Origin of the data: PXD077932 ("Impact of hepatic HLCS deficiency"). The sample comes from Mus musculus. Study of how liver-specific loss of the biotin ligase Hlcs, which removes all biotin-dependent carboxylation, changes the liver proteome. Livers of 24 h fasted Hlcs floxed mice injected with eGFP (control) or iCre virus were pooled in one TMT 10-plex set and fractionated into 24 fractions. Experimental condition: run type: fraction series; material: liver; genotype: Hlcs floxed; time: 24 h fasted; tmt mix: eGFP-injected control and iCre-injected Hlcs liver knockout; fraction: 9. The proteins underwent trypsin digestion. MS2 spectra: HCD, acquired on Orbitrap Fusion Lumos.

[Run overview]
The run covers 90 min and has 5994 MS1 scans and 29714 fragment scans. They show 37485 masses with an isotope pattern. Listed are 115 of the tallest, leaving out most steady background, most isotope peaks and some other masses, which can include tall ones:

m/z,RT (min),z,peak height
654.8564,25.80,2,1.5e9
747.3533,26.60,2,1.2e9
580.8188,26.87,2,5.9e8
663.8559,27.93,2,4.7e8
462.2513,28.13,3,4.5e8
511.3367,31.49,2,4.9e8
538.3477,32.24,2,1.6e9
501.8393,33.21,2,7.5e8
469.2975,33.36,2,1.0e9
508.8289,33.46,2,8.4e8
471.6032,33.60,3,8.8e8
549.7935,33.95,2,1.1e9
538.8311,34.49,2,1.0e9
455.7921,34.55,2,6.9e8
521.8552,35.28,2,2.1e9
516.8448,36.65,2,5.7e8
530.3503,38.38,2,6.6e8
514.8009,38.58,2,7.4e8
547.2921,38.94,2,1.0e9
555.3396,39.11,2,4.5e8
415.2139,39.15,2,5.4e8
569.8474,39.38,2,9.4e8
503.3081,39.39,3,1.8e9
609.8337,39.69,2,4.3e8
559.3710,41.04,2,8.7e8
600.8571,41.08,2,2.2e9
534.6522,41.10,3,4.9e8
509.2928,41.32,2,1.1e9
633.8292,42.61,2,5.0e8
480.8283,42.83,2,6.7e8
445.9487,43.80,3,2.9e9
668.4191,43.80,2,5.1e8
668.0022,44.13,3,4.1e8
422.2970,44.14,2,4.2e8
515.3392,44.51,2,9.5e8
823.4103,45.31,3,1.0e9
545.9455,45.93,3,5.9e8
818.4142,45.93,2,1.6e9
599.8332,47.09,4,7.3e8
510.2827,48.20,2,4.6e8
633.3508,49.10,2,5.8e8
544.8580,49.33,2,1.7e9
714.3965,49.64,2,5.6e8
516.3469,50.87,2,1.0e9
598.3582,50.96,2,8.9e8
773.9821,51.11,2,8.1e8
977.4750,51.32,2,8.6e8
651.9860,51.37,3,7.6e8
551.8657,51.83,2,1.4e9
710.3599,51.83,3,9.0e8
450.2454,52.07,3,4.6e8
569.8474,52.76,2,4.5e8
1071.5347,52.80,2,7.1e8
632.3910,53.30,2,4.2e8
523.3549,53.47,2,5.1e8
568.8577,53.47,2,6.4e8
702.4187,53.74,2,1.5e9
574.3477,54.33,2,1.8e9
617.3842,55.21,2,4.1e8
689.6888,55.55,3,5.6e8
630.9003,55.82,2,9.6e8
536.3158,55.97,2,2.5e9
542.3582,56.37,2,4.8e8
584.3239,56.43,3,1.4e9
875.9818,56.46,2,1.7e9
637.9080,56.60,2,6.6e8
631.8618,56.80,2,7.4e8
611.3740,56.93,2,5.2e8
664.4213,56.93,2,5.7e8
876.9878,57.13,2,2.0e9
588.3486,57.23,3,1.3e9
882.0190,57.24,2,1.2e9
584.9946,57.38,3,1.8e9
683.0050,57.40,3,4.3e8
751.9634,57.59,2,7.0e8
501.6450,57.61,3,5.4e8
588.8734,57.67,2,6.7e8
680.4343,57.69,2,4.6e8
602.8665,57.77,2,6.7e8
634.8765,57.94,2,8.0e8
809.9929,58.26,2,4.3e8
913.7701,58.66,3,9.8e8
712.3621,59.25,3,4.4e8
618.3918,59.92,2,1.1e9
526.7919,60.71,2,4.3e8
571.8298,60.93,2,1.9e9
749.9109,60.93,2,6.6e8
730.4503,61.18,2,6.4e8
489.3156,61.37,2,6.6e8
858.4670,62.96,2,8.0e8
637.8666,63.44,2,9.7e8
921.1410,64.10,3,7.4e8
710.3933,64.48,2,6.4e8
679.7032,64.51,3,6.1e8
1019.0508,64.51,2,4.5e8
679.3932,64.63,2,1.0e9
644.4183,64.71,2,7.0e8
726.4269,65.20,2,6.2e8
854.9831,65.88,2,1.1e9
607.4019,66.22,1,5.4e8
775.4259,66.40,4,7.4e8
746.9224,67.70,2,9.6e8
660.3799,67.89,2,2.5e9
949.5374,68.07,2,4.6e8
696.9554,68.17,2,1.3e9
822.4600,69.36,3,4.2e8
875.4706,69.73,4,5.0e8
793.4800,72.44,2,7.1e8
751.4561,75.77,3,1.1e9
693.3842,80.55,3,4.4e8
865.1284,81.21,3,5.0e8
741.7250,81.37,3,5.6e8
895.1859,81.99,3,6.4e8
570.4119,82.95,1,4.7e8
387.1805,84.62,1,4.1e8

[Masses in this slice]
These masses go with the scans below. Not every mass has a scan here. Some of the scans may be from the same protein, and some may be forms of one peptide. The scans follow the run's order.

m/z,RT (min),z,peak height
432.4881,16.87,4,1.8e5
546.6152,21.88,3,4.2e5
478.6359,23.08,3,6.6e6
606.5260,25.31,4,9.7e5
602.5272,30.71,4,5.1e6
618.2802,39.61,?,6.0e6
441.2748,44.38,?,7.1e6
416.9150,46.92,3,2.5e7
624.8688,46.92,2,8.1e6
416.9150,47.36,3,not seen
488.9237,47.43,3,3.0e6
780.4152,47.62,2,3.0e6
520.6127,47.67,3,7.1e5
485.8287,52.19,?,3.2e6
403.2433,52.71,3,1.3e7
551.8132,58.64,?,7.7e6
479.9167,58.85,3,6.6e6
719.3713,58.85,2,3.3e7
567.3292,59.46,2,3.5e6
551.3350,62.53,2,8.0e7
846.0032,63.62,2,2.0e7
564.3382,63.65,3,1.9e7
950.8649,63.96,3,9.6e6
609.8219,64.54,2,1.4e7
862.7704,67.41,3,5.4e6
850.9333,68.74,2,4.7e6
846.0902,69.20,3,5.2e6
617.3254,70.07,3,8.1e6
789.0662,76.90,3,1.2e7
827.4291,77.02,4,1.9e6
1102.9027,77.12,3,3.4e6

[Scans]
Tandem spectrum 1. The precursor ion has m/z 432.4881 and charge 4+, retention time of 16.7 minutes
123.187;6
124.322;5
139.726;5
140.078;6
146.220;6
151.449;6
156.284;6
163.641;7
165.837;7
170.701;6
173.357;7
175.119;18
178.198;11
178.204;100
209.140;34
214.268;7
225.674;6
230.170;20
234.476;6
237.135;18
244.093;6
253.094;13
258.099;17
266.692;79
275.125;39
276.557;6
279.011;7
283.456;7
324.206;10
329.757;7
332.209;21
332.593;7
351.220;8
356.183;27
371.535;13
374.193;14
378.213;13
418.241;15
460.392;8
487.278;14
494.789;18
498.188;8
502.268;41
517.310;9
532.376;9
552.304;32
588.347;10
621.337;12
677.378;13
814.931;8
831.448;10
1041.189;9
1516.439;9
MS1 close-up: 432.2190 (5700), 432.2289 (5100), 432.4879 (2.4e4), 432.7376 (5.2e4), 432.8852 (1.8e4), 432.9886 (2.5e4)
Fragment assignments:
175.119	y1
230.170	cleaved tag
266.692	y2^2
275.125	b2
324.206	y3^2
356.183	b3-18
374.193	b3
487.278	b4
494.789	y6^2
532.376	y2
552.304	y7^2
677.378	y9^2
Matches: {"HHVLHDQNVDK[TMT6plex]R": 0.99}
Source protein: 2-oxoglutarate dehydrogenase complex component E1 (Ogdh, Q60597)

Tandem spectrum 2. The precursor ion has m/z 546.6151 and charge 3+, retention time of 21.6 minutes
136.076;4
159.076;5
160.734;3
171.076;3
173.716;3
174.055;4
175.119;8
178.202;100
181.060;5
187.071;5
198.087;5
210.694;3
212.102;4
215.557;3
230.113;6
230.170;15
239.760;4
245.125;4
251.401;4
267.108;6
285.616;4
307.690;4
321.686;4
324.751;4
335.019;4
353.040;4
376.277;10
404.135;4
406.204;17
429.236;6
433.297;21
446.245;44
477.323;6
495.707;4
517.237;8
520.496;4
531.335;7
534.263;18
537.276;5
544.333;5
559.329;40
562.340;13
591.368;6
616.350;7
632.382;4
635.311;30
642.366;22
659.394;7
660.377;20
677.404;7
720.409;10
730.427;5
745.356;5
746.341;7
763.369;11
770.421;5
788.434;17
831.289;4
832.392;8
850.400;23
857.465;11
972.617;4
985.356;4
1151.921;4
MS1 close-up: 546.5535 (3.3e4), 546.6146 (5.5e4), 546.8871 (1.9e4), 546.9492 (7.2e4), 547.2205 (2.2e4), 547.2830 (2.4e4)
Fragment assignments:
175.119	y1
212.102	int. TQ-18
230.113	int. TQ
230.170	cleaved tag
245.125	y2-17
406.204	y4
446.245	b2
517.237	y5-17
531.335	a3
534.263	y5
559.329	b3
632.382	a4
635.311	y6
642.366	b4-18
660.377	b4
745.356	y7-18
746.341	y7-17
763.369	y7
770.421	b5-18
788.434	b5
832.392	y8-18
850.400	y8
857.465	b6-18
Matches: {"[TMT6plex]-SELTQSQTQGSSR": 0.99}
Source protein: Thyroid hormone receptor interactor 11 (Trip11, B2RY51)

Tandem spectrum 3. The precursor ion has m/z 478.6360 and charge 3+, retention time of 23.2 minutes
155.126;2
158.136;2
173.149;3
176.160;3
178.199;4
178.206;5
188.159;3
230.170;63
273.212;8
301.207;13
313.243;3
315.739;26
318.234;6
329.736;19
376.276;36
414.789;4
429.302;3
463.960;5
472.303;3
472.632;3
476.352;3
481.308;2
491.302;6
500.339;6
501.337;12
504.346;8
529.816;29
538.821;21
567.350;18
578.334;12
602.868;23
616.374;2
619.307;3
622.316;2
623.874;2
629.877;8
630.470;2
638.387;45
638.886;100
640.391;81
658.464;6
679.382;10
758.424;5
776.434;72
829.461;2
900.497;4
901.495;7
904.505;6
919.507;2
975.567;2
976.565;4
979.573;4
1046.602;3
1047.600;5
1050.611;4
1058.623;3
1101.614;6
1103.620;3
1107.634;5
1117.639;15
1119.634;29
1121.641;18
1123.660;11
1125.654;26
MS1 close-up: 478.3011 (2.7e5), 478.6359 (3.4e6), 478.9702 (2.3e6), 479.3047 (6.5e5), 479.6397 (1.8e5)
Fragment assignments:
230.170	cleaved tag
273.212	a1
301.207	b1
329.736	b2^2
376.276	y1
472.303	b5^2
472.632	precursor-18^3
491.302	y2
529.816	b6^2
567.350	y6^2
578.334	y3
630.470	a2
658.464	b2
679.382	y4
758.424	y5-18
776.434	y5
1058.623	b6
Matches: {"[TMT6plex]-AK[TMT6plex]PTSDK[TMT6plex]": 0.99}
Source protein: Long-chain-fatty-acid--CoA ligase 4 (Acsl4, Q9QUJ7)

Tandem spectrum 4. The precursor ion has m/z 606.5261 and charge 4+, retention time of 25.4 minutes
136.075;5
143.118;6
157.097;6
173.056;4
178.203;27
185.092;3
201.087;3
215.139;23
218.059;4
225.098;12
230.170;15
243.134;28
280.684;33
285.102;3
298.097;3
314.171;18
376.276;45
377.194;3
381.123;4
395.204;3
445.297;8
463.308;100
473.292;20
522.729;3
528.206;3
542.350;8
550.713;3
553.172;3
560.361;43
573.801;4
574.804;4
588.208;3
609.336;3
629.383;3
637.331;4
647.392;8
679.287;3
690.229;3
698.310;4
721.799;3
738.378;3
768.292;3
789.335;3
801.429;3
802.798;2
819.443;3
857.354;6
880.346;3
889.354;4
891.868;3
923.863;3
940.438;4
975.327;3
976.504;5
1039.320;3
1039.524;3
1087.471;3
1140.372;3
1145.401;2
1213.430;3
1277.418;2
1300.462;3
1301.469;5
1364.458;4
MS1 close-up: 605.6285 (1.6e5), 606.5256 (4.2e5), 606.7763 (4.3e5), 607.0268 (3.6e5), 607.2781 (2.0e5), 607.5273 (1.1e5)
Fragment assignments:
136.075	immonium Y
157.097	int. SP-28
173.056	int. GD
185.092	int. SP
201.087	int. EA
215.139	a2
218.059	int. C[Carbamidomethyl]G
225.098	int. SH
230.170	cleaved tag
243.134	b2
280.684	y3^2
285.102	int. M[Oxidation]H
298.097	int. HC[Carbamidomethyl]
314.171	b3
376.276	y1
381.123	int. C[Carbamidomethyl]GY
395.204	int. AVSH
445.297	y2-18
463.308	y2
542.350	y3-18
560.361	y3
609.336	a6
629.383	y4-18
637.331	b6
647.392	y4
738.378	b7
801.429	y6-18
819.443	y6
940.438	b9
1039.524	y8
1087.471	b10
Matches: {"LEAVSHTSDM[Oxidation]HC[Carbamidomethyl]GYGDSPSK[TMT6plex]": 0.99}
Source protein: Adenylyl cyclase-associated protein 1 (Cap1, P40124)

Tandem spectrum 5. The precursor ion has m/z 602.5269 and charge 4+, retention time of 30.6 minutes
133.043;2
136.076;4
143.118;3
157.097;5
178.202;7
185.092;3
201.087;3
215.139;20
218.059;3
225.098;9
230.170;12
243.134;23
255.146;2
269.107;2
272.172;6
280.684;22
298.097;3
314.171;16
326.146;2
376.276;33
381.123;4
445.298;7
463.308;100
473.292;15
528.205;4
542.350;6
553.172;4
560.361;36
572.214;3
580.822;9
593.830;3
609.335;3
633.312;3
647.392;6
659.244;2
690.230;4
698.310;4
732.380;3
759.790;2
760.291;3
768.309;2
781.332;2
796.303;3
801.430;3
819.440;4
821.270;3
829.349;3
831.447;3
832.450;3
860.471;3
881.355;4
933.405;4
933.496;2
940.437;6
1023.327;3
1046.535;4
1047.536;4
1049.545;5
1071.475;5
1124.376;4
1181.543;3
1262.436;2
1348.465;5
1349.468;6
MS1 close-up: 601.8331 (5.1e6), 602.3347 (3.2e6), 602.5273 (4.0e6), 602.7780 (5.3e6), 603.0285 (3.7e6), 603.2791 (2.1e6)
Compared with scan 4, the neutral mass is about 16.00 Da lighter. Shared peaks include scan 4's b3, b9, y1, y2, y3, y3^2, y4 and y6. Moved by the same mass: that scan's b10 to 1071.475.
Fragment assignments:
133.043	immonium C(cam)
136.076	immonium Y
157.097	int. SP-28
185.092	int. SP
201.087	int. EA
215.139	a2
218.059	int. C[Carbamidomethyl]G
225.098	int. SH
230.170	cleaved tag
243.134	b2
269.107	int. MH
272.172	y3-17^2
280.684	y3^2
298.097	int. HC[Carbamidomethyl]
314.171	b3
326.146	int. SHT
376.276	y1
381.123	int. C[Carbamidomethyl]GY
445.298	y2-18
463.308	y2
542.350	y3-18
560.361	y3
647.392	y4
801.430	y6-18
819.440	y6
940.437	b9
1071.475	b10
1181.543	y9-18
Matches: {"LEAVSHTSDMHC[Carbamidomethyl]GYGDSPSK[TMT6plex]": 0.90}
Source protein: Adenylyl cyclase-associated protein 1 (Cap1, P40124)

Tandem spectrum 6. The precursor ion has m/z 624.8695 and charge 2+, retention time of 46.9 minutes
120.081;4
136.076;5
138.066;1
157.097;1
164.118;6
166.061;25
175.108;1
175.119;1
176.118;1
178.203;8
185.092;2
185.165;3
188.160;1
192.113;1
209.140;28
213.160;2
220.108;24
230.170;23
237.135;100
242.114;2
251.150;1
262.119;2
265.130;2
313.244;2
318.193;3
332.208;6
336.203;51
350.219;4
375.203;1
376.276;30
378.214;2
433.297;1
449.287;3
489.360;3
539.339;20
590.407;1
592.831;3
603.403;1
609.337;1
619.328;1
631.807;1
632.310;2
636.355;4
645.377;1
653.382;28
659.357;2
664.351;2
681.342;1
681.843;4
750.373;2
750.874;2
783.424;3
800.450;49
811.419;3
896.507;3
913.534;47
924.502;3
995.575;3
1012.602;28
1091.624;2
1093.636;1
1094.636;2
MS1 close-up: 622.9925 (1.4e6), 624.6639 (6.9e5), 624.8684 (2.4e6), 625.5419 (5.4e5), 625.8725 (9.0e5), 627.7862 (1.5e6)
Fragment assignments:
120.081	immonium F
136.076	immonium Y
185.165	int. VI-28
209.140	a2
213.160	int. VI
230.170	cleaved tag
237.135	b2
262.119	int. FN
318.193	b3-18
336.203	b3
350.219	int. HVI
375.203	int. IFN
376.276	y1
449.287	b4
539.339	y2
636.355	y3-17
653.382	y3
783.424	y4-17
800.450	y4
896.507	y5-17
913.534	y5
995.575	y6-17
1012.602	y6
Matches: {"VHVIFNYK[TMT6plex]": 0.99}
Source protein: Calreticulin (Calr, P14211)

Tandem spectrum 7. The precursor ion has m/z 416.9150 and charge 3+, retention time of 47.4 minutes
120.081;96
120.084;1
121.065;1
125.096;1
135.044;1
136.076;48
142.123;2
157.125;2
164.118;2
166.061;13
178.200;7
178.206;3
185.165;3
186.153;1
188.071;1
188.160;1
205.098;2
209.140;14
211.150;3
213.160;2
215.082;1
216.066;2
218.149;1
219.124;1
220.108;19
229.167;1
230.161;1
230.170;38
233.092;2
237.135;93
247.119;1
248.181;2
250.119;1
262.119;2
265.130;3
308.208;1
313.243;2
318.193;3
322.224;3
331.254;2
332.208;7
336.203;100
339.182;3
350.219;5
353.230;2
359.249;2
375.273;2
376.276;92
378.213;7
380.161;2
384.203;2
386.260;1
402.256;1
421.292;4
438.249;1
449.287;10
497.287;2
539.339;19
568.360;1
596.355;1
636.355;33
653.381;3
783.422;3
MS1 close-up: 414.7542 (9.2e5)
Same neutral mass as scan 6, in a different charge state. Recurring here: scan 6's b2, b3, b4, y1, y2 and y3.
Fragment assignments:
120.081	immonium F
136.076	immonium Y
185.165	int. VI-28
209.140	a2
213.160	int. VI
219.124	b2-18
230.170	cleaved tag
237.135	b2
262.119	int. FN
308.208	a3
318.193	b3-18
336.203	b3
350.219	int. HVI
359.249	y1-17
376.276	y1
421.292	a4
449.287	b4
497.287	int. HVIF
539.339	y2
568.360	a5
596.355	b5
636.355	y3-17
653.381	y3
783.422	y4-17
Matches: {"VHVIFNYK[TMT6plex]": 0.99}
Source protein: Calreticulin (Calr, P14211)

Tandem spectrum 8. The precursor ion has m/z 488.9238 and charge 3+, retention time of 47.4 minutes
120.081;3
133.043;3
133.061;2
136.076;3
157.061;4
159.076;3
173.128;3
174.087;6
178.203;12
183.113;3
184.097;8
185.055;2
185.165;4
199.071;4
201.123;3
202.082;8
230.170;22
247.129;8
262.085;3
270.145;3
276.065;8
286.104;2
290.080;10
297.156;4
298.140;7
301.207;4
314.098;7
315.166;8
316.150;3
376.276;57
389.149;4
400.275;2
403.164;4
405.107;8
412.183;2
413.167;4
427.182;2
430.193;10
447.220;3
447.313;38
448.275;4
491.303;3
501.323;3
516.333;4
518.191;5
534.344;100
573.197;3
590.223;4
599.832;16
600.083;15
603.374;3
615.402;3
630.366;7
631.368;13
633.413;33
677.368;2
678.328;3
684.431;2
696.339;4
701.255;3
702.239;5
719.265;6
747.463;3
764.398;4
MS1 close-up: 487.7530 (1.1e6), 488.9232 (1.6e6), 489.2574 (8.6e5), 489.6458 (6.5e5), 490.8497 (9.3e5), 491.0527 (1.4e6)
Fragment assignments:
133.043	immonium C(cam)
159.076	int. SA
173.128	int. SL-28
174.087	a2
183.113	int. SL-18
185.055	b2-17
201.123	int. SL
202.082	b2
230.170	cleaved tag
262.085	int. C[Carbamidomethyl]E-28
276.065	int. DC[Carbamidomethyl]
290.080	int. C[Carbamidomethyl]E
297.156	b3-18
298.140	b3-17
315.166	b3
316.150	int. SLD
376.276	y1
389.149	int. LDC[Carbamidomethyl]
403.164	int. C[Carbamidomethyl]EI
405.107	int. DC[Carbamidomethyl]E
412.183	b4-18
413.167	b4-17
430.193	b4
447.313	y2
516.333	y3-18
518.191	int. LDC[Carbamidomethyl]E
534.344	y3
573.197	b5-17
590.223	b5
615.402	y4-18
633.413	y4
701.255	b6-18
702.239	b6-17
719.265	b6
Matches: {"NSLDC[Carbamidomethyl]EIVSAK[TMT6plex]": 0.99}
Source protein: Adenylyl cyclase-associated protein 1 (Cap1, P40124)

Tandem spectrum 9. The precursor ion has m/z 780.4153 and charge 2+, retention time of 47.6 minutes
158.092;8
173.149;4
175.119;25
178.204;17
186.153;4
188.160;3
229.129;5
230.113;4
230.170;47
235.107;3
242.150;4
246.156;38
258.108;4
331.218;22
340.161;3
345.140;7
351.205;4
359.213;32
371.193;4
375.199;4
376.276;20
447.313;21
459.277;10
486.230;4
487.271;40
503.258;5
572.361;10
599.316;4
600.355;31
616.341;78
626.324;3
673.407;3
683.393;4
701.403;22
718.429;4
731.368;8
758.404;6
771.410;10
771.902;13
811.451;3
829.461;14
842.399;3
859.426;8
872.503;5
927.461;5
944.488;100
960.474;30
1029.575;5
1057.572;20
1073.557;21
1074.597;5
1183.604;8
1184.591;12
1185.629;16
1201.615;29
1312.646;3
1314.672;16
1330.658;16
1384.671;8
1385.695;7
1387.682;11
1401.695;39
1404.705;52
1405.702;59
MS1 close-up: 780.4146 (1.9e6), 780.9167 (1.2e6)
Fragment assignments:
158.092	y1-17
175.119	y1
229.129	y2-17
230.113	int. TQ
230.170	cleaved tag
242.150	int. QL
246.156	y2
258.108	int. QE
331.218	a1
345.140	int. TQD
359.213	b1
371.193	int. LQE
375.199	y3
459.277	a2
486.230	y4-17
487.271	b2
503.258	y4
572.361	a3
599.316	y5-17
600.355	b3
616.341	y5
673.407	a4
683.393	b4-18
701.403	b4
731.368	y6
771.410	precursor-18^2
771.902	precursor-17^2
811.451	b5-18
829.461	b5
842.399	y7-17
859.426	y7
927.461	b6-17
944.488	b6
960.474	y8
1029.575	a7
1057.572	b7
1073.557	y9
1183.604	y10-18
1184.591	y10-17
1185.629	b8
1201.615	y10
1314.672	b9
Matches: {"[TMT6plex]-EQLTQDLQEAR": 0.99}
Source protein: GRIP1-associated protein 1 (Gripap1, Q8VD04)

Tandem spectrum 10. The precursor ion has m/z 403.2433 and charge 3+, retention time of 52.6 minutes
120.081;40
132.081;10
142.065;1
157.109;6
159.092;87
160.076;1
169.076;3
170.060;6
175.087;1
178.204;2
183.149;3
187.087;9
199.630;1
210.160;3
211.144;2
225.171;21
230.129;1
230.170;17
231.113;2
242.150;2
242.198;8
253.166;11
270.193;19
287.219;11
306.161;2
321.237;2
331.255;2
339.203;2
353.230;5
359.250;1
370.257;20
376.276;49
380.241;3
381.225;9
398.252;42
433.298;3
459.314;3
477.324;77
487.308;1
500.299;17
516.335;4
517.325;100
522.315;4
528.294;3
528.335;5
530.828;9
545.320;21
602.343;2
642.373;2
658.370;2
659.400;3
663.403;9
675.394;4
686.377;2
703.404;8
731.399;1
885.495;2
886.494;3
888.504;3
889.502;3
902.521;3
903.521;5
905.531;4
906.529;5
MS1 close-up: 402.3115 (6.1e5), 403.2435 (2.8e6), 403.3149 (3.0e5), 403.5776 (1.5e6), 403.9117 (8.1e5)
Fragment assignments:
120.081	immonium F
159.092	immonium W
199.630	b3^2
230.170	cleaved tag
242.150	int. LQ
242.198	a2
253.166	b2-17
270.193	b2
359.250	y1-17
370.257	a3
376.276	y1
380.241	b3-18
381.225	b3-17
398.252	b3
459.314	y2-18
477.324	y2
517.325	a4
528.294	b4-17
545.320	b4
663.403	y3
703.404	a5
731.399	b5
Matches: {"RLQFWTK[TMT6plex]": 0.98}
Source protein: Pyrethroid hydrolase Ces2a (Ces2a, Q8QZR3) (or a close relative)

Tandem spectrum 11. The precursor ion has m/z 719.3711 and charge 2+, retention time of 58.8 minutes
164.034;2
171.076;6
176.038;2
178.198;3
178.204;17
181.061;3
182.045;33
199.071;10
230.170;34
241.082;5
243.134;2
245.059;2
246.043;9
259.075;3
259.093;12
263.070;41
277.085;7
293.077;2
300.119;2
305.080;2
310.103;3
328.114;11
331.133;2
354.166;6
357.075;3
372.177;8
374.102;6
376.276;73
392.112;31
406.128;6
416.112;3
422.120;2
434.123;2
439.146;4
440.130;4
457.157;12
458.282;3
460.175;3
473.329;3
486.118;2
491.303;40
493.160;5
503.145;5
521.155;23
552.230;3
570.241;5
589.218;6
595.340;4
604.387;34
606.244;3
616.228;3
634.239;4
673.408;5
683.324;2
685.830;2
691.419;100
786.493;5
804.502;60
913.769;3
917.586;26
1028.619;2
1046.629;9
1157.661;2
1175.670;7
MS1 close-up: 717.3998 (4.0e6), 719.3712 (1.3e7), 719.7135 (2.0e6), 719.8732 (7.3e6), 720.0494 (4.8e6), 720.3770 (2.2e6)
Fragment assignments:
199.071	b2-64
230.170	cleaved tag
241.082	int. EE-18
243.134	int. EL
245.059	b2-18
259.075	int. M[Oxidation]E-18
259.093	int. EE
263.070	b2
277.085	int. M[Oxidation]E
328.114	b3-64
354.166	int. EEL-18
372.177	int. EEL
374.102	b3-18
376.276	y1
392.112	b3
406.128	int. M[Oxidation]EE
457.157	b4-64
491.303	y2
493.160	a4
503.145	b4-18
521.155	b4
570.241	b5-64
604.387	y3
606.244	a5
616.228	b5-18
634.239	b5
673.408	y4-18
683.324	b6-64
691.419	y4
786.493	y5-18
804.502	y5
917.586	y6
1028.619	y7-18
1046.629	y7
1157.661	y8-18
1175.670	y8
Matches: {"DM[Oxidation]EELLSLDK[TMT6plex]": 0.99}
Source protein: 1,5-anhydro-D-fructose reductase (Akr1e2, Q9DCT1)

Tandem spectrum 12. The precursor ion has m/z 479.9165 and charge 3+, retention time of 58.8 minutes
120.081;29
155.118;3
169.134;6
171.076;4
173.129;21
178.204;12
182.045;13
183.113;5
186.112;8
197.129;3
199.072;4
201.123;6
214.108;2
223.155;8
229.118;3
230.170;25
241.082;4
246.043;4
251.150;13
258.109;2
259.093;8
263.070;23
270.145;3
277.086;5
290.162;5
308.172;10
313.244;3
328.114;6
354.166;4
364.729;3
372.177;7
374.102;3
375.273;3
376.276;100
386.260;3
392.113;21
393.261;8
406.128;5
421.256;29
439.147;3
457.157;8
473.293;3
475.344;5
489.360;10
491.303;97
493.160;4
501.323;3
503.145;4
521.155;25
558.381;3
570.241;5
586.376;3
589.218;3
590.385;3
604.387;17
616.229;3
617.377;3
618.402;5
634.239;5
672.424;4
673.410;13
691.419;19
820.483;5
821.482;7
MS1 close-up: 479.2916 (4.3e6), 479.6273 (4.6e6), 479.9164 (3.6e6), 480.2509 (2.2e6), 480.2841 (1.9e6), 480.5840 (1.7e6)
The same neutral mass as scan 11, at another charge and at about the same time. Recurring here: scan 11's b2, b3, b4, b5, y1, y2, y3 and y4.
Fragment assignments:
173.129	int. LS-28
183.113	int. LS-18
199.072	b2-64
201.123	int. LS
229.118	int. LD
230.170	cleaved tag
241.082	int. EE-18
259.093	int. EE
263.070	b2
277.086	int. M[Oxidation]E
328.114	b3-64
354.166	int. EEL-18
372.177	int. EEL
374.102	b3-18
376.276	y1
392.113	b3
406.128	int. M[Oxidation]EE
457.157	b4-64
473.293	y2-18
491.303	y2
493.160	a4
503.145	b4-18
521.155	b4
570.241	b5-64
586.376	y3-18
604.387	y3
616.229	b5-18
634.239	b5
673.410	y4-18
691.419	y4
Matches: {"DM[Oxidation]EELLSLDK[TMT6plex]": 0.99}
Source protein: 1,5-anhydro-D-fructose reductase (Akr1e2, Q9DCT1)

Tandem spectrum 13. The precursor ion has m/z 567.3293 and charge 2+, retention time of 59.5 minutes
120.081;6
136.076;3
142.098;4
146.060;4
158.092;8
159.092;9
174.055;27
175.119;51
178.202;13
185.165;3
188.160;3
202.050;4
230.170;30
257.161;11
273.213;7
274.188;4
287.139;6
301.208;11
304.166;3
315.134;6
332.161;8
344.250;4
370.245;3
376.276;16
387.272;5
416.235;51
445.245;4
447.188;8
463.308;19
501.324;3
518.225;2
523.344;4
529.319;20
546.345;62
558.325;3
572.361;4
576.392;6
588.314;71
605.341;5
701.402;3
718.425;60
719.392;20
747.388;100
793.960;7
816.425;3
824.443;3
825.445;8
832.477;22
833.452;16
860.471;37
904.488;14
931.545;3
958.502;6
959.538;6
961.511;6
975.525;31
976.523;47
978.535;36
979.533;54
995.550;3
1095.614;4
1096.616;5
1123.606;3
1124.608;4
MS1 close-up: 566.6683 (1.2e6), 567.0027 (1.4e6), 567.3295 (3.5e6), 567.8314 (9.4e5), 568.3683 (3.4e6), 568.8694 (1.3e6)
Fragment assignments:
158.092	y1-17
159.092	immonium W
175.119	y1
230.170	cleaved tag
257.161	y2-17
273.213	a1
274.188	y2
301.208	b1
304.166	int. IW[Dioxidation]-28
332.161	int. IW[Dioxidation]
370.245	y3-17
387.272	y3
416.235	b2
445.245	int. IW[Dioxidation]L
447.188	int. DIW[Dioxidation]
501.324	a3
529.319	b3
558.325	precursor-18^2
588.314	y4-17
605.341	y4
701.402	y5-17
718.425	y5
719.392	a4
747.388	b4
816.425	y6-17
832.477	a5
833.452	y6
860.471	b5
931.545	a6
959.538	b6
Matches: {"[TMT6plex]-ADIW[Dioxidation]LVR": 0.90}
Source protein: UDP-glucuronosyltransferase (Ugt2b1, Q8R084)

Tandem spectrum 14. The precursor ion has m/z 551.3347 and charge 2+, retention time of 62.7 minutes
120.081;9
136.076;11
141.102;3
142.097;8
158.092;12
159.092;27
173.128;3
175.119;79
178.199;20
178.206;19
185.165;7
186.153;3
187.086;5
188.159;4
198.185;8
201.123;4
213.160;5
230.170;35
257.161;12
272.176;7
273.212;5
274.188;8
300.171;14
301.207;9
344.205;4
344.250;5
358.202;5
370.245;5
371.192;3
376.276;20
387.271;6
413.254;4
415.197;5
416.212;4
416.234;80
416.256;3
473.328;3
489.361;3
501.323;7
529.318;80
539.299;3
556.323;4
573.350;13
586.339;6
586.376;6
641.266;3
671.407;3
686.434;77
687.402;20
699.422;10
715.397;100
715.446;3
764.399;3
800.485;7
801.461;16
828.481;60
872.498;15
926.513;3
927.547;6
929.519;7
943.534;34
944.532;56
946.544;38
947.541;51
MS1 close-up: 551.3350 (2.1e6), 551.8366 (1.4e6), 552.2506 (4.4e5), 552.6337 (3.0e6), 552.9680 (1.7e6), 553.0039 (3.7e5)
Against scan 13, this peptide measures about 31.99 Da lighter. The peaks in common include that scan's b1, b2, b3, y1, y2 and y3. Shifted by that mass: scan 13's b4 to 715.397, b5 to 828.481, b6 to 927.547, y4 to 573.350, y5 to 686.434.
Fragment assignments:
158.092	y1-17
159.092	immonium W
175.119	y1
185.165	int. LV-28
213.160	int. LV
230.170	cleaved tag
257.161	y2-17
272.176	int. IW-28
273.212	a1
274.188	y2
300.171	int. IW
301.207	b1
370.245	y3-17
387.271	y3
413.254	int. IWL
415.197	int. DIW
416.234	b2
501.323	a3
529.318	b3
556.323	y4-17
573.350	y4
686.434	y5
687.402	a4
715.397	b4
800.485	a5
801.461	y6
828.481	b5
927.547	b6
Matches: {"[TMT6plex]-ADIWLVR": 0.99}
Source protein: UDP-glucuronosyltransferase (Ugt2b1, Q8R084)

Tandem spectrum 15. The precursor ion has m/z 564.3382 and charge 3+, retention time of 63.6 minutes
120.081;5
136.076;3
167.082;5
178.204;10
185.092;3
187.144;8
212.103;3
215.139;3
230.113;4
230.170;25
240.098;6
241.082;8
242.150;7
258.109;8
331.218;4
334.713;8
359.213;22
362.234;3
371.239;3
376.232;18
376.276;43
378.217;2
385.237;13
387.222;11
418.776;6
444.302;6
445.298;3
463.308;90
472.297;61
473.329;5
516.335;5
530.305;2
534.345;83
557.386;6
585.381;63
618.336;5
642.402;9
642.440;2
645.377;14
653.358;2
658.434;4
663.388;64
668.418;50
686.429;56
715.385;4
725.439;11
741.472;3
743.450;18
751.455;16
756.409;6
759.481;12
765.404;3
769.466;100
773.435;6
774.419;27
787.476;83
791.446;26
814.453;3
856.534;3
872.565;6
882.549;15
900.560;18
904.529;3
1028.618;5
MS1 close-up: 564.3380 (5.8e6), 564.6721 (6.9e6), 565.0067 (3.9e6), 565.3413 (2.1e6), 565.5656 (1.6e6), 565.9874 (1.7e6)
Fragment assignments:
187.144	int. LT-28
215.139	int. LT
230.113	int. QE-28
230.170	cleaved tag
240.098	int. QE-18
242.150	int. LQ
258.109	int. QE
331.218	a1
359.213	b1
376.276	y1
387.222	y5-18^2
444.302	a2
445.298	y2-18
463.308	y2
472.297	b2
516.335	y3-18
534.345	y3
557.386	a3
585.381	b3
645.377	y4-18
658.434	a4
663.388	y4
668.418	b4-18
686.429	b4
759.481	a5
769.466	b5-18
773.435	y5-18
774.419	y5-17
787.476	b5
791.446	y5
872.565	a6
882.549	b6-18
900.560	b6
904.529	y6
1028.618	b7
Matches: {"[TMT6plex]-ELLTTLQEASK[TMT6plex]": 0.99}
Source protein: Tetratricopeptide repeat protein 38 (Ttc38, A3KMP2)

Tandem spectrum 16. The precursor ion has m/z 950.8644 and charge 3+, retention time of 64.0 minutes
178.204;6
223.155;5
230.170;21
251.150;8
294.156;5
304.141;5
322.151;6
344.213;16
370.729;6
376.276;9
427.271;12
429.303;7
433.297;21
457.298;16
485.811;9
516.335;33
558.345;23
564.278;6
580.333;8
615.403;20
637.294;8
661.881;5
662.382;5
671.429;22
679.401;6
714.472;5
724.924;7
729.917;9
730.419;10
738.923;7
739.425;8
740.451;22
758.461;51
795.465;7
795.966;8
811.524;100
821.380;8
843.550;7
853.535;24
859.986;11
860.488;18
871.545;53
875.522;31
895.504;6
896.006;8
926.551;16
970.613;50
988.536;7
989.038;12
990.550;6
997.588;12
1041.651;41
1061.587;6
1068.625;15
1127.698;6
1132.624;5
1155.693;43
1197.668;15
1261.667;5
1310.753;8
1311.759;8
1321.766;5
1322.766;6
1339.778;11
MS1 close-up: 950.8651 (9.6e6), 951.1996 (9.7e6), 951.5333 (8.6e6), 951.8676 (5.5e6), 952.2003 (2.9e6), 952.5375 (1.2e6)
Fragment assignments:
223.155	int. HL-28
230.170	cleaved tag
251.150	int. HL
304.141	int. PSH-18
322.151	int. PSH
344.213	b1
376.276	y1
429.303	a2
433.297	y2
457.298	b2
516.335	y3-64
558.345	b3
564.278	int. PSHLE
580.333	y3
615.403	y4-64
671.429	b4
679.401	y4
714.472	y5-64
729.917	b12-18^2
730.419	b12-18^2 isotope
738.923	b12^2
739.425	b12^2 isotope
740.451	b5-18
758.461	b5
795.465	b13^2
795.966	b13^2 isotope
811.524	y6-64
843.550	a6
853.535	b6-18
859.986	b14^2
860.488	b14^2 isotope
871.545	b6
875.522	y6
895.504	b15^2
896.006	b15^2 isotope
926.551	y7-64
970.613	b7
988.536	b17^2
989.038	b17^2 isotope
990.550	y7
997.588	y8-64
1041.651	b8
1061.587	y8
1068.625	y9-64
1127.698	a9
1132.624	y9
1155.693	b9
1197.668	y10-64
1261.667	y10
1310.753	y11-64
1311.759	y11-64 isotope
1321.766	b11-18
1322.766	b11-18 isotope
1339.778	b11
Matches: {"[TMT6plex]-NITLSLVANPSHLEAADPVVM[Oxidation]GK[TMT6plex]": 0.99}
Source protein: 2-oxoglutarate dehydrogenase complex component E1 (Ogdh, Q60597)

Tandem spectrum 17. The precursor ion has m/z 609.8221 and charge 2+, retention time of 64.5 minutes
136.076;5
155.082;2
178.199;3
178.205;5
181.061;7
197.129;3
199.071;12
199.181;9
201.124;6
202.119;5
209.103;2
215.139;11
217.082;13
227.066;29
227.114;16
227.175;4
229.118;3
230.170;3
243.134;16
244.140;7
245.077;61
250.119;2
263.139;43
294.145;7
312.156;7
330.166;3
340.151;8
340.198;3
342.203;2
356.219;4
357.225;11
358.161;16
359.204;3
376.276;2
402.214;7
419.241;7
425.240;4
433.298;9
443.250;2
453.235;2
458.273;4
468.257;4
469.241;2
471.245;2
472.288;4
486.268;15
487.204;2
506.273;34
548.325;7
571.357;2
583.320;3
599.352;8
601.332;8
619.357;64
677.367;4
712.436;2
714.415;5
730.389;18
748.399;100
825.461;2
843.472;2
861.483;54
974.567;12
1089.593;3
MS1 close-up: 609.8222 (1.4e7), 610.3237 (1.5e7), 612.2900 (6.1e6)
Fragment assignments:
201.124	int. LD-28
215.139	a2
229.118	int. LD
230.170	cleaved tag
243.134	b2
330.166	a3
340.151	b3-18
342.203	int. LDL
358.161	b3
376.276	y1
443.250	a4
453.235	b4-18
471.245	b4
487.204	int. DLEE
619.357	y3
730.389	y4-18
748.399	y4
843.472	y5-18
861.483	y5
1089.593	y7
Matches: {"ELDLEENK[TMT6plex]": 0.98}
Source protein: Leucine-rich repeat protein SHOC-2 (Shoc2, O88520)

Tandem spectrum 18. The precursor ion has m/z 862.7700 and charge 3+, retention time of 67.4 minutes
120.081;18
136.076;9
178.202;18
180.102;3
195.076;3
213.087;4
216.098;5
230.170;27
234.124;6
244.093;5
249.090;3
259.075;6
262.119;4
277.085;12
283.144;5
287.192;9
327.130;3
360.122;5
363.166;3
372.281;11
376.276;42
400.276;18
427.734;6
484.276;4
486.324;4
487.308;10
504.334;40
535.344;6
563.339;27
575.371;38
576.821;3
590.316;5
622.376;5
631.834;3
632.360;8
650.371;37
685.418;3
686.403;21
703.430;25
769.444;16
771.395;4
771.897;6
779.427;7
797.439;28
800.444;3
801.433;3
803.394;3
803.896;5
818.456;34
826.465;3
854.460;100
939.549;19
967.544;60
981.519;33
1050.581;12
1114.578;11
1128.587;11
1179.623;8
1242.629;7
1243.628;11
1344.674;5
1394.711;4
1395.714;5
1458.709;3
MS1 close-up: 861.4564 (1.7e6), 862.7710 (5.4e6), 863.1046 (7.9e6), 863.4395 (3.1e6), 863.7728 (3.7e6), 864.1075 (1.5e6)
Fragment assignments:
120.081	immonium F
136.076	immonium Y
216.098	int. TN
230.170	cleaved tag
234.124	int. NF-28
244.093	int. DQ
249.090	int. M[Oxidation]E-28
259.075	int. M[Oxidation]E-18
262.119	int. NF
277.085	int. M[Oxidation]E
287.192	b1
363.166	int. TNF
372.281	a2
376.276	y1
400.276	b2
486.324	y2-18
487.308	y2-17
504.334	y2
535.344	a3
563.339	b3
575.371	y3
622.376	a4
632.360	b4-18
650.371	b4
685.418	y4-18
686.403	y4-17
703.430	y4
769.444	a5
779.427	b5-18
797.439	b5
800.444	y5-18
801.433	y5-17
818.456	y5
826.465	a6
854.460	b6
939.549	a7
967.544	b7
981.519	y6
1050.581	b8-64
1114.578	b8
1128.587	y7
1179.623	b9-64
1242.629	y8
1243.628	b9
1344.674	b10
1394.711	b11-64
1395.714	b11-64 isotope
1458.709	b11
Matches: {"[TMT6plex]-GIYSFGLM[Oxidation]ETNFYDQAQK[TMT6plex]": 0.99}
Source protein: Tetratricopeptide repeat protein 38 (Ttc38, A3KMP2)

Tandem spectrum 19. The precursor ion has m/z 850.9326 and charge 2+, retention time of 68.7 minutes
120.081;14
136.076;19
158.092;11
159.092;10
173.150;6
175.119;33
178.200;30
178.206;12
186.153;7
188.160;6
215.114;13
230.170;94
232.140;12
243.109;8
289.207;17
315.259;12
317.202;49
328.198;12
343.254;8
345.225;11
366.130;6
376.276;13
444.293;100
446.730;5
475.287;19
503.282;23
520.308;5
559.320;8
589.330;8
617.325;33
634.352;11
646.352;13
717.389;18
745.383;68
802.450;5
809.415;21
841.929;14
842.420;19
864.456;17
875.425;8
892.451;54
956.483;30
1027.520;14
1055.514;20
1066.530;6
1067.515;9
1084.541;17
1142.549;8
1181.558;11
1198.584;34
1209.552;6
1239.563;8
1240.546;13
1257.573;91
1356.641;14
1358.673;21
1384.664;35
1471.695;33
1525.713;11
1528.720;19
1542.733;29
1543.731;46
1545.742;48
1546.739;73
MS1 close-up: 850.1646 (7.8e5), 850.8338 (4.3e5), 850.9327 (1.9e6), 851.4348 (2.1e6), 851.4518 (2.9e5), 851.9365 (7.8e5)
Fragment assignments:
120.081	immonium F
136.076	immonium Y
158.092	y1-17
159.092	immonium W
175.119	y1
215.114	y2-17
230.170	cleaved tag
232.140	y2
243.109	int. NQ
289.207	a1
317.202	b1
328.198	y3-17
345.225	y3
366.130	int. YSD
444.293	y4
475.287	a2
503.282	b2
559.320	y5
589.330	a3
617.325	b3
646.352	y6
717.389	a4
745.383	b4
809.415	y7
841.929	precursor-18^2
842.420	precursor-17^2
864.456	a5
875.425	b5-17
892.451	b5
956.483	y8
1027.520	a6
1055.514	b6
1066.530	y9-18
1067.515	y9-17
1084.541	y9
1142.549	b7
1181.558	y10-17
1198.584	y10
1239.563	b8-18
1240.546	b8-17
1257.573	b8
1356.641	b9
1384.664	y11
Matches: {"[TMT6plex]-SWNQFYSDVLGR": 0.99}
Source protein: UDP-glucuronosyltransferase (Ugt2b1, Q8R084)

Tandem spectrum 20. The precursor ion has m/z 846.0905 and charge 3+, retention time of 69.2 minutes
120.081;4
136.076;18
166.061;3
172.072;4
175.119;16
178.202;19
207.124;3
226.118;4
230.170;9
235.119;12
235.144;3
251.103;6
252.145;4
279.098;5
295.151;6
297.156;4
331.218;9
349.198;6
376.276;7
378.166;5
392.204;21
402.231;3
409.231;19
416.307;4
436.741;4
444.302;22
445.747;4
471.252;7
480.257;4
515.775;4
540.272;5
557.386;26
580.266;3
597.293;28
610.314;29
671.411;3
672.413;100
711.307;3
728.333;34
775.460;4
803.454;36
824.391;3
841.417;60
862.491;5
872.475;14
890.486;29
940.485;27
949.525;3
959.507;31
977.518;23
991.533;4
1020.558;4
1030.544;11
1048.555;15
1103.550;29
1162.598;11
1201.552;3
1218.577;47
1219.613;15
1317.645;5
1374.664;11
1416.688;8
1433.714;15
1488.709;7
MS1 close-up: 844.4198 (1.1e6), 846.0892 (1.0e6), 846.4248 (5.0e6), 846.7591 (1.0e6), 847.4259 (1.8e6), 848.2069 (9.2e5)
Fragment assignments:
136.076	immonium Y
172.072	int. NG
175.119	y1
207.124	int. PH-28
230.170	cleaved tag
235.119	int. PH
251.103	int. DY-28
279.098	int. DY
295.151	y2-17
331.218	b1
378.166	int. VDY
392.204	y3-17
409.231	y3
416.307	a2
444.302	b2
540.272	y4
557.386	b3
580.266	y5-17
597.293	y5
672.413	b4
711.307	y6-17
728.333	y6
775.460	a5
803.454	b5
824.391	y7-17
841.417	y7
862.491	a6
872.475	b6-18
890.486	b6
940.485	y8
949.525	a7
959.507	b7-18
977.518	b7
1020.558	a8
1030.544	b8-18
1048.555	b8
1103.550	y9
1162.598	b9
1201.552	y10-17
1218.577	y10
1219.613	b10
1317.645	y11
1374.664	y12
1416.688	b12-17
1433.714	b12
1488.709	y13
Matches: {"[TMT6plex]-TIIDMSSANGVDYVIMGMPHR": 0.99}
Source protein: 2-oxoglutarate dehydrogenase complex component E1 (Ogdh, Q60597)

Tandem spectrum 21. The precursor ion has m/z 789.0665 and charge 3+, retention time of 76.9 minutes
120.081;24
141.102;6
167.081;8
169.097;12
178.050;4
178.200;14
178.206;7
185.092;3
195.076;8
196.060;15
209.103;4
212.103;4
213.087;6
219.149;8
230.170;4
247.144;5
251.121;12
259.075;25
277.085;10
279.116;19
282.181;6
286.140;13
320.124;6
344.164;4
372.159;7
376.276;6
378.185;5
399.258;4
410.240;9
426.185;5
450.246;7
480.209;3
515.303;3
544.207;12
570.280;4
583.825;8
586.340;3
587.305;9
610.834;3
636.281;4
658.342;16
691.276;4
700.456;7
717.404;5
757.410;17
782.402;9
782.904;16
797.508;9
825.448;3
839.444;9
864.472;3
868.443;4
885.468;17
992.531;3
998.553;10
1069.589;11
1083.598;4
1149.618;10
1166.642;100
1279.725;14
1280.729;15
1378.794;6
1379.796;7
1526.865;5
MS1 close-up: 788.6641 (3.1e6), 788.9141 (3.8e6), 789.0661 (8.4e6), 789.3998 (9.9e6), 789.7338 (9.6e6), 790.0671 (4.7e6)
Fragment assignments:
120.081	immonium F
141.102	int. PA-28
169.097	int. PA
209.103	int. AH
213.087	b2-64
219.149	int. FV-28
247.144	int. FV
251.121	int. FM-28
259.075	b2-18
277.085	b2
279.116	int. FM
282.181	int. IPA
286.140	int. LGD
320.124	int. GDF
372.159	b3-18
378.185	int. MFV
410.240	int. PALQ
426.185	int. FMF
450.246	y3
544.207	b5-18
570.280	y4-17
583.825	y10^2
587.305	y4
658.342	y5
691.276	b6-18
757.410	y6
868.443	y7-17
885.468	y7
998.553	y8
1069.589	y9
1149.618	y10-17
1166.642	y10
1279.725	y11
1280.729	y11 isotope
1378.794	y12
1379.796	y12 isotope
Matches: {"EM[Oxidation]LGDFMFVIPALQVAHFQR": 0.99}
Source protein: Pyrethroid hydrolase Ces2a (Ces2a, Q8QZR3)

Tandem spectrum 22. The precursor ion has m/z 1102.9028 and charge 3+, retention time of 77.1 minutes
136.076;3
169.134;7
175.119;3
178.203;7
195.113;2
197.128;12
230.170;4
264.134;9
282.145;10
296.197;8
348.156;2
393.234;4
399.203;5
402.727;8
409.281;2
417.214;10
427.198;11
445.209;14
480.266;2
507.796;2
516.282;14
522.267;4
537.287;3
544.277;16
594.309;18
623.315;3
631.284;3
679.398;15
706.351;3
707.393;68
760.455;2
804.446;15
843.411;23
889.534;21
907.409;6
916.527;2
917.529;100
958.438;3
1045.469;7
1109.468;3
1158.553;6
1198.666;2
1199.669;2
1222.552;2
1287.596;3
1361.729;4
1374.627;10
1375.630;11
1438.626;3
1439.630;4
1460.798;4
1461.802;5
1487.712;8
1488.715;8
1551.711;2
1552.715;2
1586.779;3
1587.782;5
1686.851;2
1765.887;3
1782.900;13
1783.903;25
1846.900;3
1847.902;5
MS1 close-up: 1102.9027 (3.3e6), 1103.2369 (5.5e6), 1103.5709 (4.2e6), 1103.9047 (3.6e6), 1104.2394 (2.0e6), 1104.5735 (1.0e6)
Fragment assignments:
136.076	immonium Y
169.134	int. VP-28
175.119	y1
195.113	int. PP
197.128	int. VP
230.170	cleaved tag
264.134	int. PPS-18
282.145	int. PPS
296.197	int. VPV
348.156	int. PSY
393.234	b1
409.281	int. PVVL
445.209	int. PPSY
480.266	b2
522.267	y4
537.287	b3
544.277	int. PPSYV
594.309	b4
623.315	y5
679.398	a5
706.351	y6-64
707.393	b5
804.446	b6
843.411	y7-64
889.534	a7
907.409	y7
917.529	b7
958.438	y8-64
1045.469	y9-64
1109.468	y9
1158.553	y10-64
1198.666	b10
1199.669	b10 isotope
1222.552	y10
1287.596	y11-64
1361.729	b11
1374.627	y12-64
1375.630	y12-64 isotope
1438.626	y12
1439.630	y12 isotope
1460.798	b12
1461.802	b12 isotope
1487.712	y13-64
1488.715	y13-64 isotope
1551.711	y13
1552.715	y13 isotope
1586.779	y14-64
1587.782	y14-64 isotope
1782.900	y16-64
1783.903	y16-64 isotope
1846.900	y16
1847.902	y16 isotope
Matches: {"[TMT6plex]-YSGGLPLPPSYVPVVLSELSDHM[Oxidation]TFAER": 0.99}
Source protein: UDP-glucuronosyltransferase (Ugt2b1, Q8R084)

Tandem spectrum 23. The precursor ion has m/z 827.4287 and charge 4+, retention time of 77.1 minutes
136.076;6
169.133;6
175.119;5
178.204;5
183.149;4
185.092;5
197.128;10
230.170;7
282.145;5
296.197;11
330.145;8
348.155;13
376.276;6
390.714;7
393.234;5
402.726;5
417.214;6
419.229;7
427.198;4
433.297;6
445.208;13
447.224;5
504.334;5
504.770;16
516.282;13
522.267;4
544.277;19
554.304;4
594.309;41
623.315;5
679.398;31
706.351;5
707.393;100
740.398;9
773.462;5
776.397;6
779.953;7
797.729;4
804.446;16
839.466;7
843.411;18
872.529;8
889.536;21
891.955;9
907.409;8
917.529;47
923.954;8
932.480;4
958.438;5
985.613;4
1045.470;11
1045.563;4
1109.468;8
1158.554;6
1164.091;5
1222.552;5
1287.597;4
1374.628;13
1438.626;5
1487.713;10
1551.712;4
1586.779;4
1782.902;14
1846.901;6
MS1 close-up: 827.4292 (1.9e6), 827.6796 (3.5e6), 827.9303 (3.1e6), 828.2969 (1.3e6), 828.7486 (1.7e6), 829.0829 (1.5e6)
The same neutral mass as scan 22, in a different charge state and at about the same time. Recurring here: that scan's y4, y5, y7, y9, y10, y12, y13 and y16.
Fragment assignments:
136.076	immonium Y
169.133	int. VP-28
175.119	y1
185.092	int. PS
197.128	int. VP
230.170	cleaved tag
282.145	int. PPS
296.197	int. VPV
330.145	int. PSY-18
348.155	int. PSY
393.234	b1
445.208	int. PPSY
447.224	int. PSYV
522.267	y4
544.277	int. PPSYV
594.309	b4
623.315	y5
679.398	a5
706.351	y6-64
707.393	b5
804.446	b6
843.411	y7-64
889.536	a7
891.955	y16-64^2
907.409	y7
917.529	b7
923.954	y16^2
958.438	y8-64
1045.470	y9-64
1109.468	y9
1158.554	y10-64
1222.552	y10
1287.597	y11-64
1374.628	y12-64
1438.626	y12
1487.713	y13-64
1551.712	y13
1586.779	y14-64
1782.902	y16-64
1846.901	y16
Matches: {"[TMT6plex]-YSGGLPLPPSYVPVVLSELSDHM[Oxidation]TFAER": 0.99}
Source protein: UDP-glucuronosyltransferase (Ugt2b1, Q8R084)

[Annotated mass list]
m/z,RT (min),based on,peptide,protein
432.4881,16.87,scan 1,HHVLHDQNVDK[TMT6plex]R,Ogdh
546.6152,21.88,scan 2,[TMT6plex]-SELTQSQTQGSSR,Trip11
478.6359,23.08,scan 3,[TMT6plex]-AK[TMT6plex]PTSDK[TMT6plex],Acsl4
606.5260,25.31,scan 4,LEAVSHTSDM[Oxidation]HC[Carbamidomethyl]GYGDSPSK[TMT6plex],Cap1
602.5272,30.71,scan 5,LEAVSHTSDMHC[Carbamidomethyl]GYGDSPSK[TMT6plex],Cap1
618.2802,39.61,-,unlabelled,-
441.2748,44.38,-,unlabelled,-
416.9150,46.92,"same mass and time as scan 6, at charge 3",VHVIFNYK[TMT6plex],Calr
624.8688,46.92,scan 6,VHVIFNYK[TMT6plex],Calr
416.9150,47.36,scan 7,VHVIFNYK[TMT6plex],Calr
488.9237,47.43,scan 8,NSLDC[Carbamidomethyl]EIVSAK[TMT6plex],Cap1
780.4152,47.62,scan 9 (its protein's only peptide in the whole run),[TMT6plex]-EQLTQDLQEAR,Gripap1 (rests on one peptide)
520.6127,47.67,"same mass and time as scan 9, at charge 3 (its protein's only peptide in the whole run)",[TMT6plex]-EQLTQDLQEAR,Gripap1 (rests on one peptide)
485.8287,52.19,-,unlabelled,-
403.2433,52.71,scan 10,RLQFWTK[TMT6plex],Ces2a (or a close relative)
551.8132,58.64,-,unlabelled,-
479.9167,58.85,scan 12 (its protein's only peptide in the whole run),DM[Oxidation]EELLSLDK[TMT6plex],Akr1e2 (rests on one peptide)
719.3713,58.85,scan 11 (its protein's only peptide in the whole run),DM[Oxidation]EELLSLDK[TMT6plex],Akr1e2 (rests on one peptide)
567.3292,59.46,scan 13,[TMT6plex]-ADIW[Dioxidation]LVR,Ugt2b1
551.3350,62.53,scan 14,[TMT6plex]-ADIWLVR,Ugt2b1
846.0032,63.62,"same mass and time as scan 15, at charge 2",[TMT6plex]-ELLTTLQEASK[TMT6plex],Ttc38
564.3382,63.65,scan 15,[TMT6plex]-ELLTTLQEASK[TMT6plex],Ttc38
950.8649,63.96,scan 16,[TMT6plex]-NITLSLVANPSHLEAADPVVM[Oxidation]GK[TMT6plex],Ogdh
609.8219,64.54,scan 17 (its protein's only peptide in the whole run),ELDLEENK[TMT6plex],Shoc2 (rests on one peptide)
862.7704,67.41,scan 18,[TMT6plex]-GIYSFGLM[Oxidation]ETNFYDQAQK[TMT6plex],Ttc38
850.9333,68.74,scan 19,[TMT6plex]-SWNQFYSDVLGR,Ugt2b1
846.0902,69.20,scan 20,[TMT6plex]-TIIDMSSANGVDYVIMGMPHR,Ogdh
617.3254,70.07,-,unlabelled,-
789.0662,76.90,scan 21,EM[Oxidation]LGDFMFVIPALQVAHFQR,Ces2a
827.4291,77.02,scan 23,[TMT6plex]-YSGGLPLPPSYVPVVLSELSDHM[Oxidation]TFAER,Ugt2b1
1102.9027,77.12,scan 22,[TMT6plex]-YSGGLPLPPSYVPVVLSELSDHM[Oxidation]TFAER,Ugt2b1

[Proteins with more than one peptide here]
- Scans 1, 16 and 20: 3 peptides of 2-oxoglutarate dehydrogenase complex component E1 (Ogdh, Q60597). These scans cover residues 292-312, 365-387 and 687-698 of its 1023 residues.
- Scans 4, 5 and 8: 2 peptides of Adenylyl cyclase-associated protein 1 (Cap1, P40124). These scans cover residues 18-37 and 422-432 of its 474 residues.
- Scans 10 and 21: 2 peptides of Pyrethroid hydrolase Ces2a (Ces2a, Q8QZR3). These scans cover residues 408-427 and 533-539 of its 558 residues. 1 of the peptides could also come from a close relative.
- Scans 13, 14, 19, 22 and 23: 3 peptides of UDP-glucuronosyltransferase (Ugt2b1, Q8R084). These scans cover residues 184-211, 232-243 and 254-260 of its 529 residues.
- Scans 15 and 18: 2 peptides of Tetratricopeptide repeat protein 38 (Ttc38, A3KMP2). These scans cover residues 180-197 and 347-357 of its 465 residues.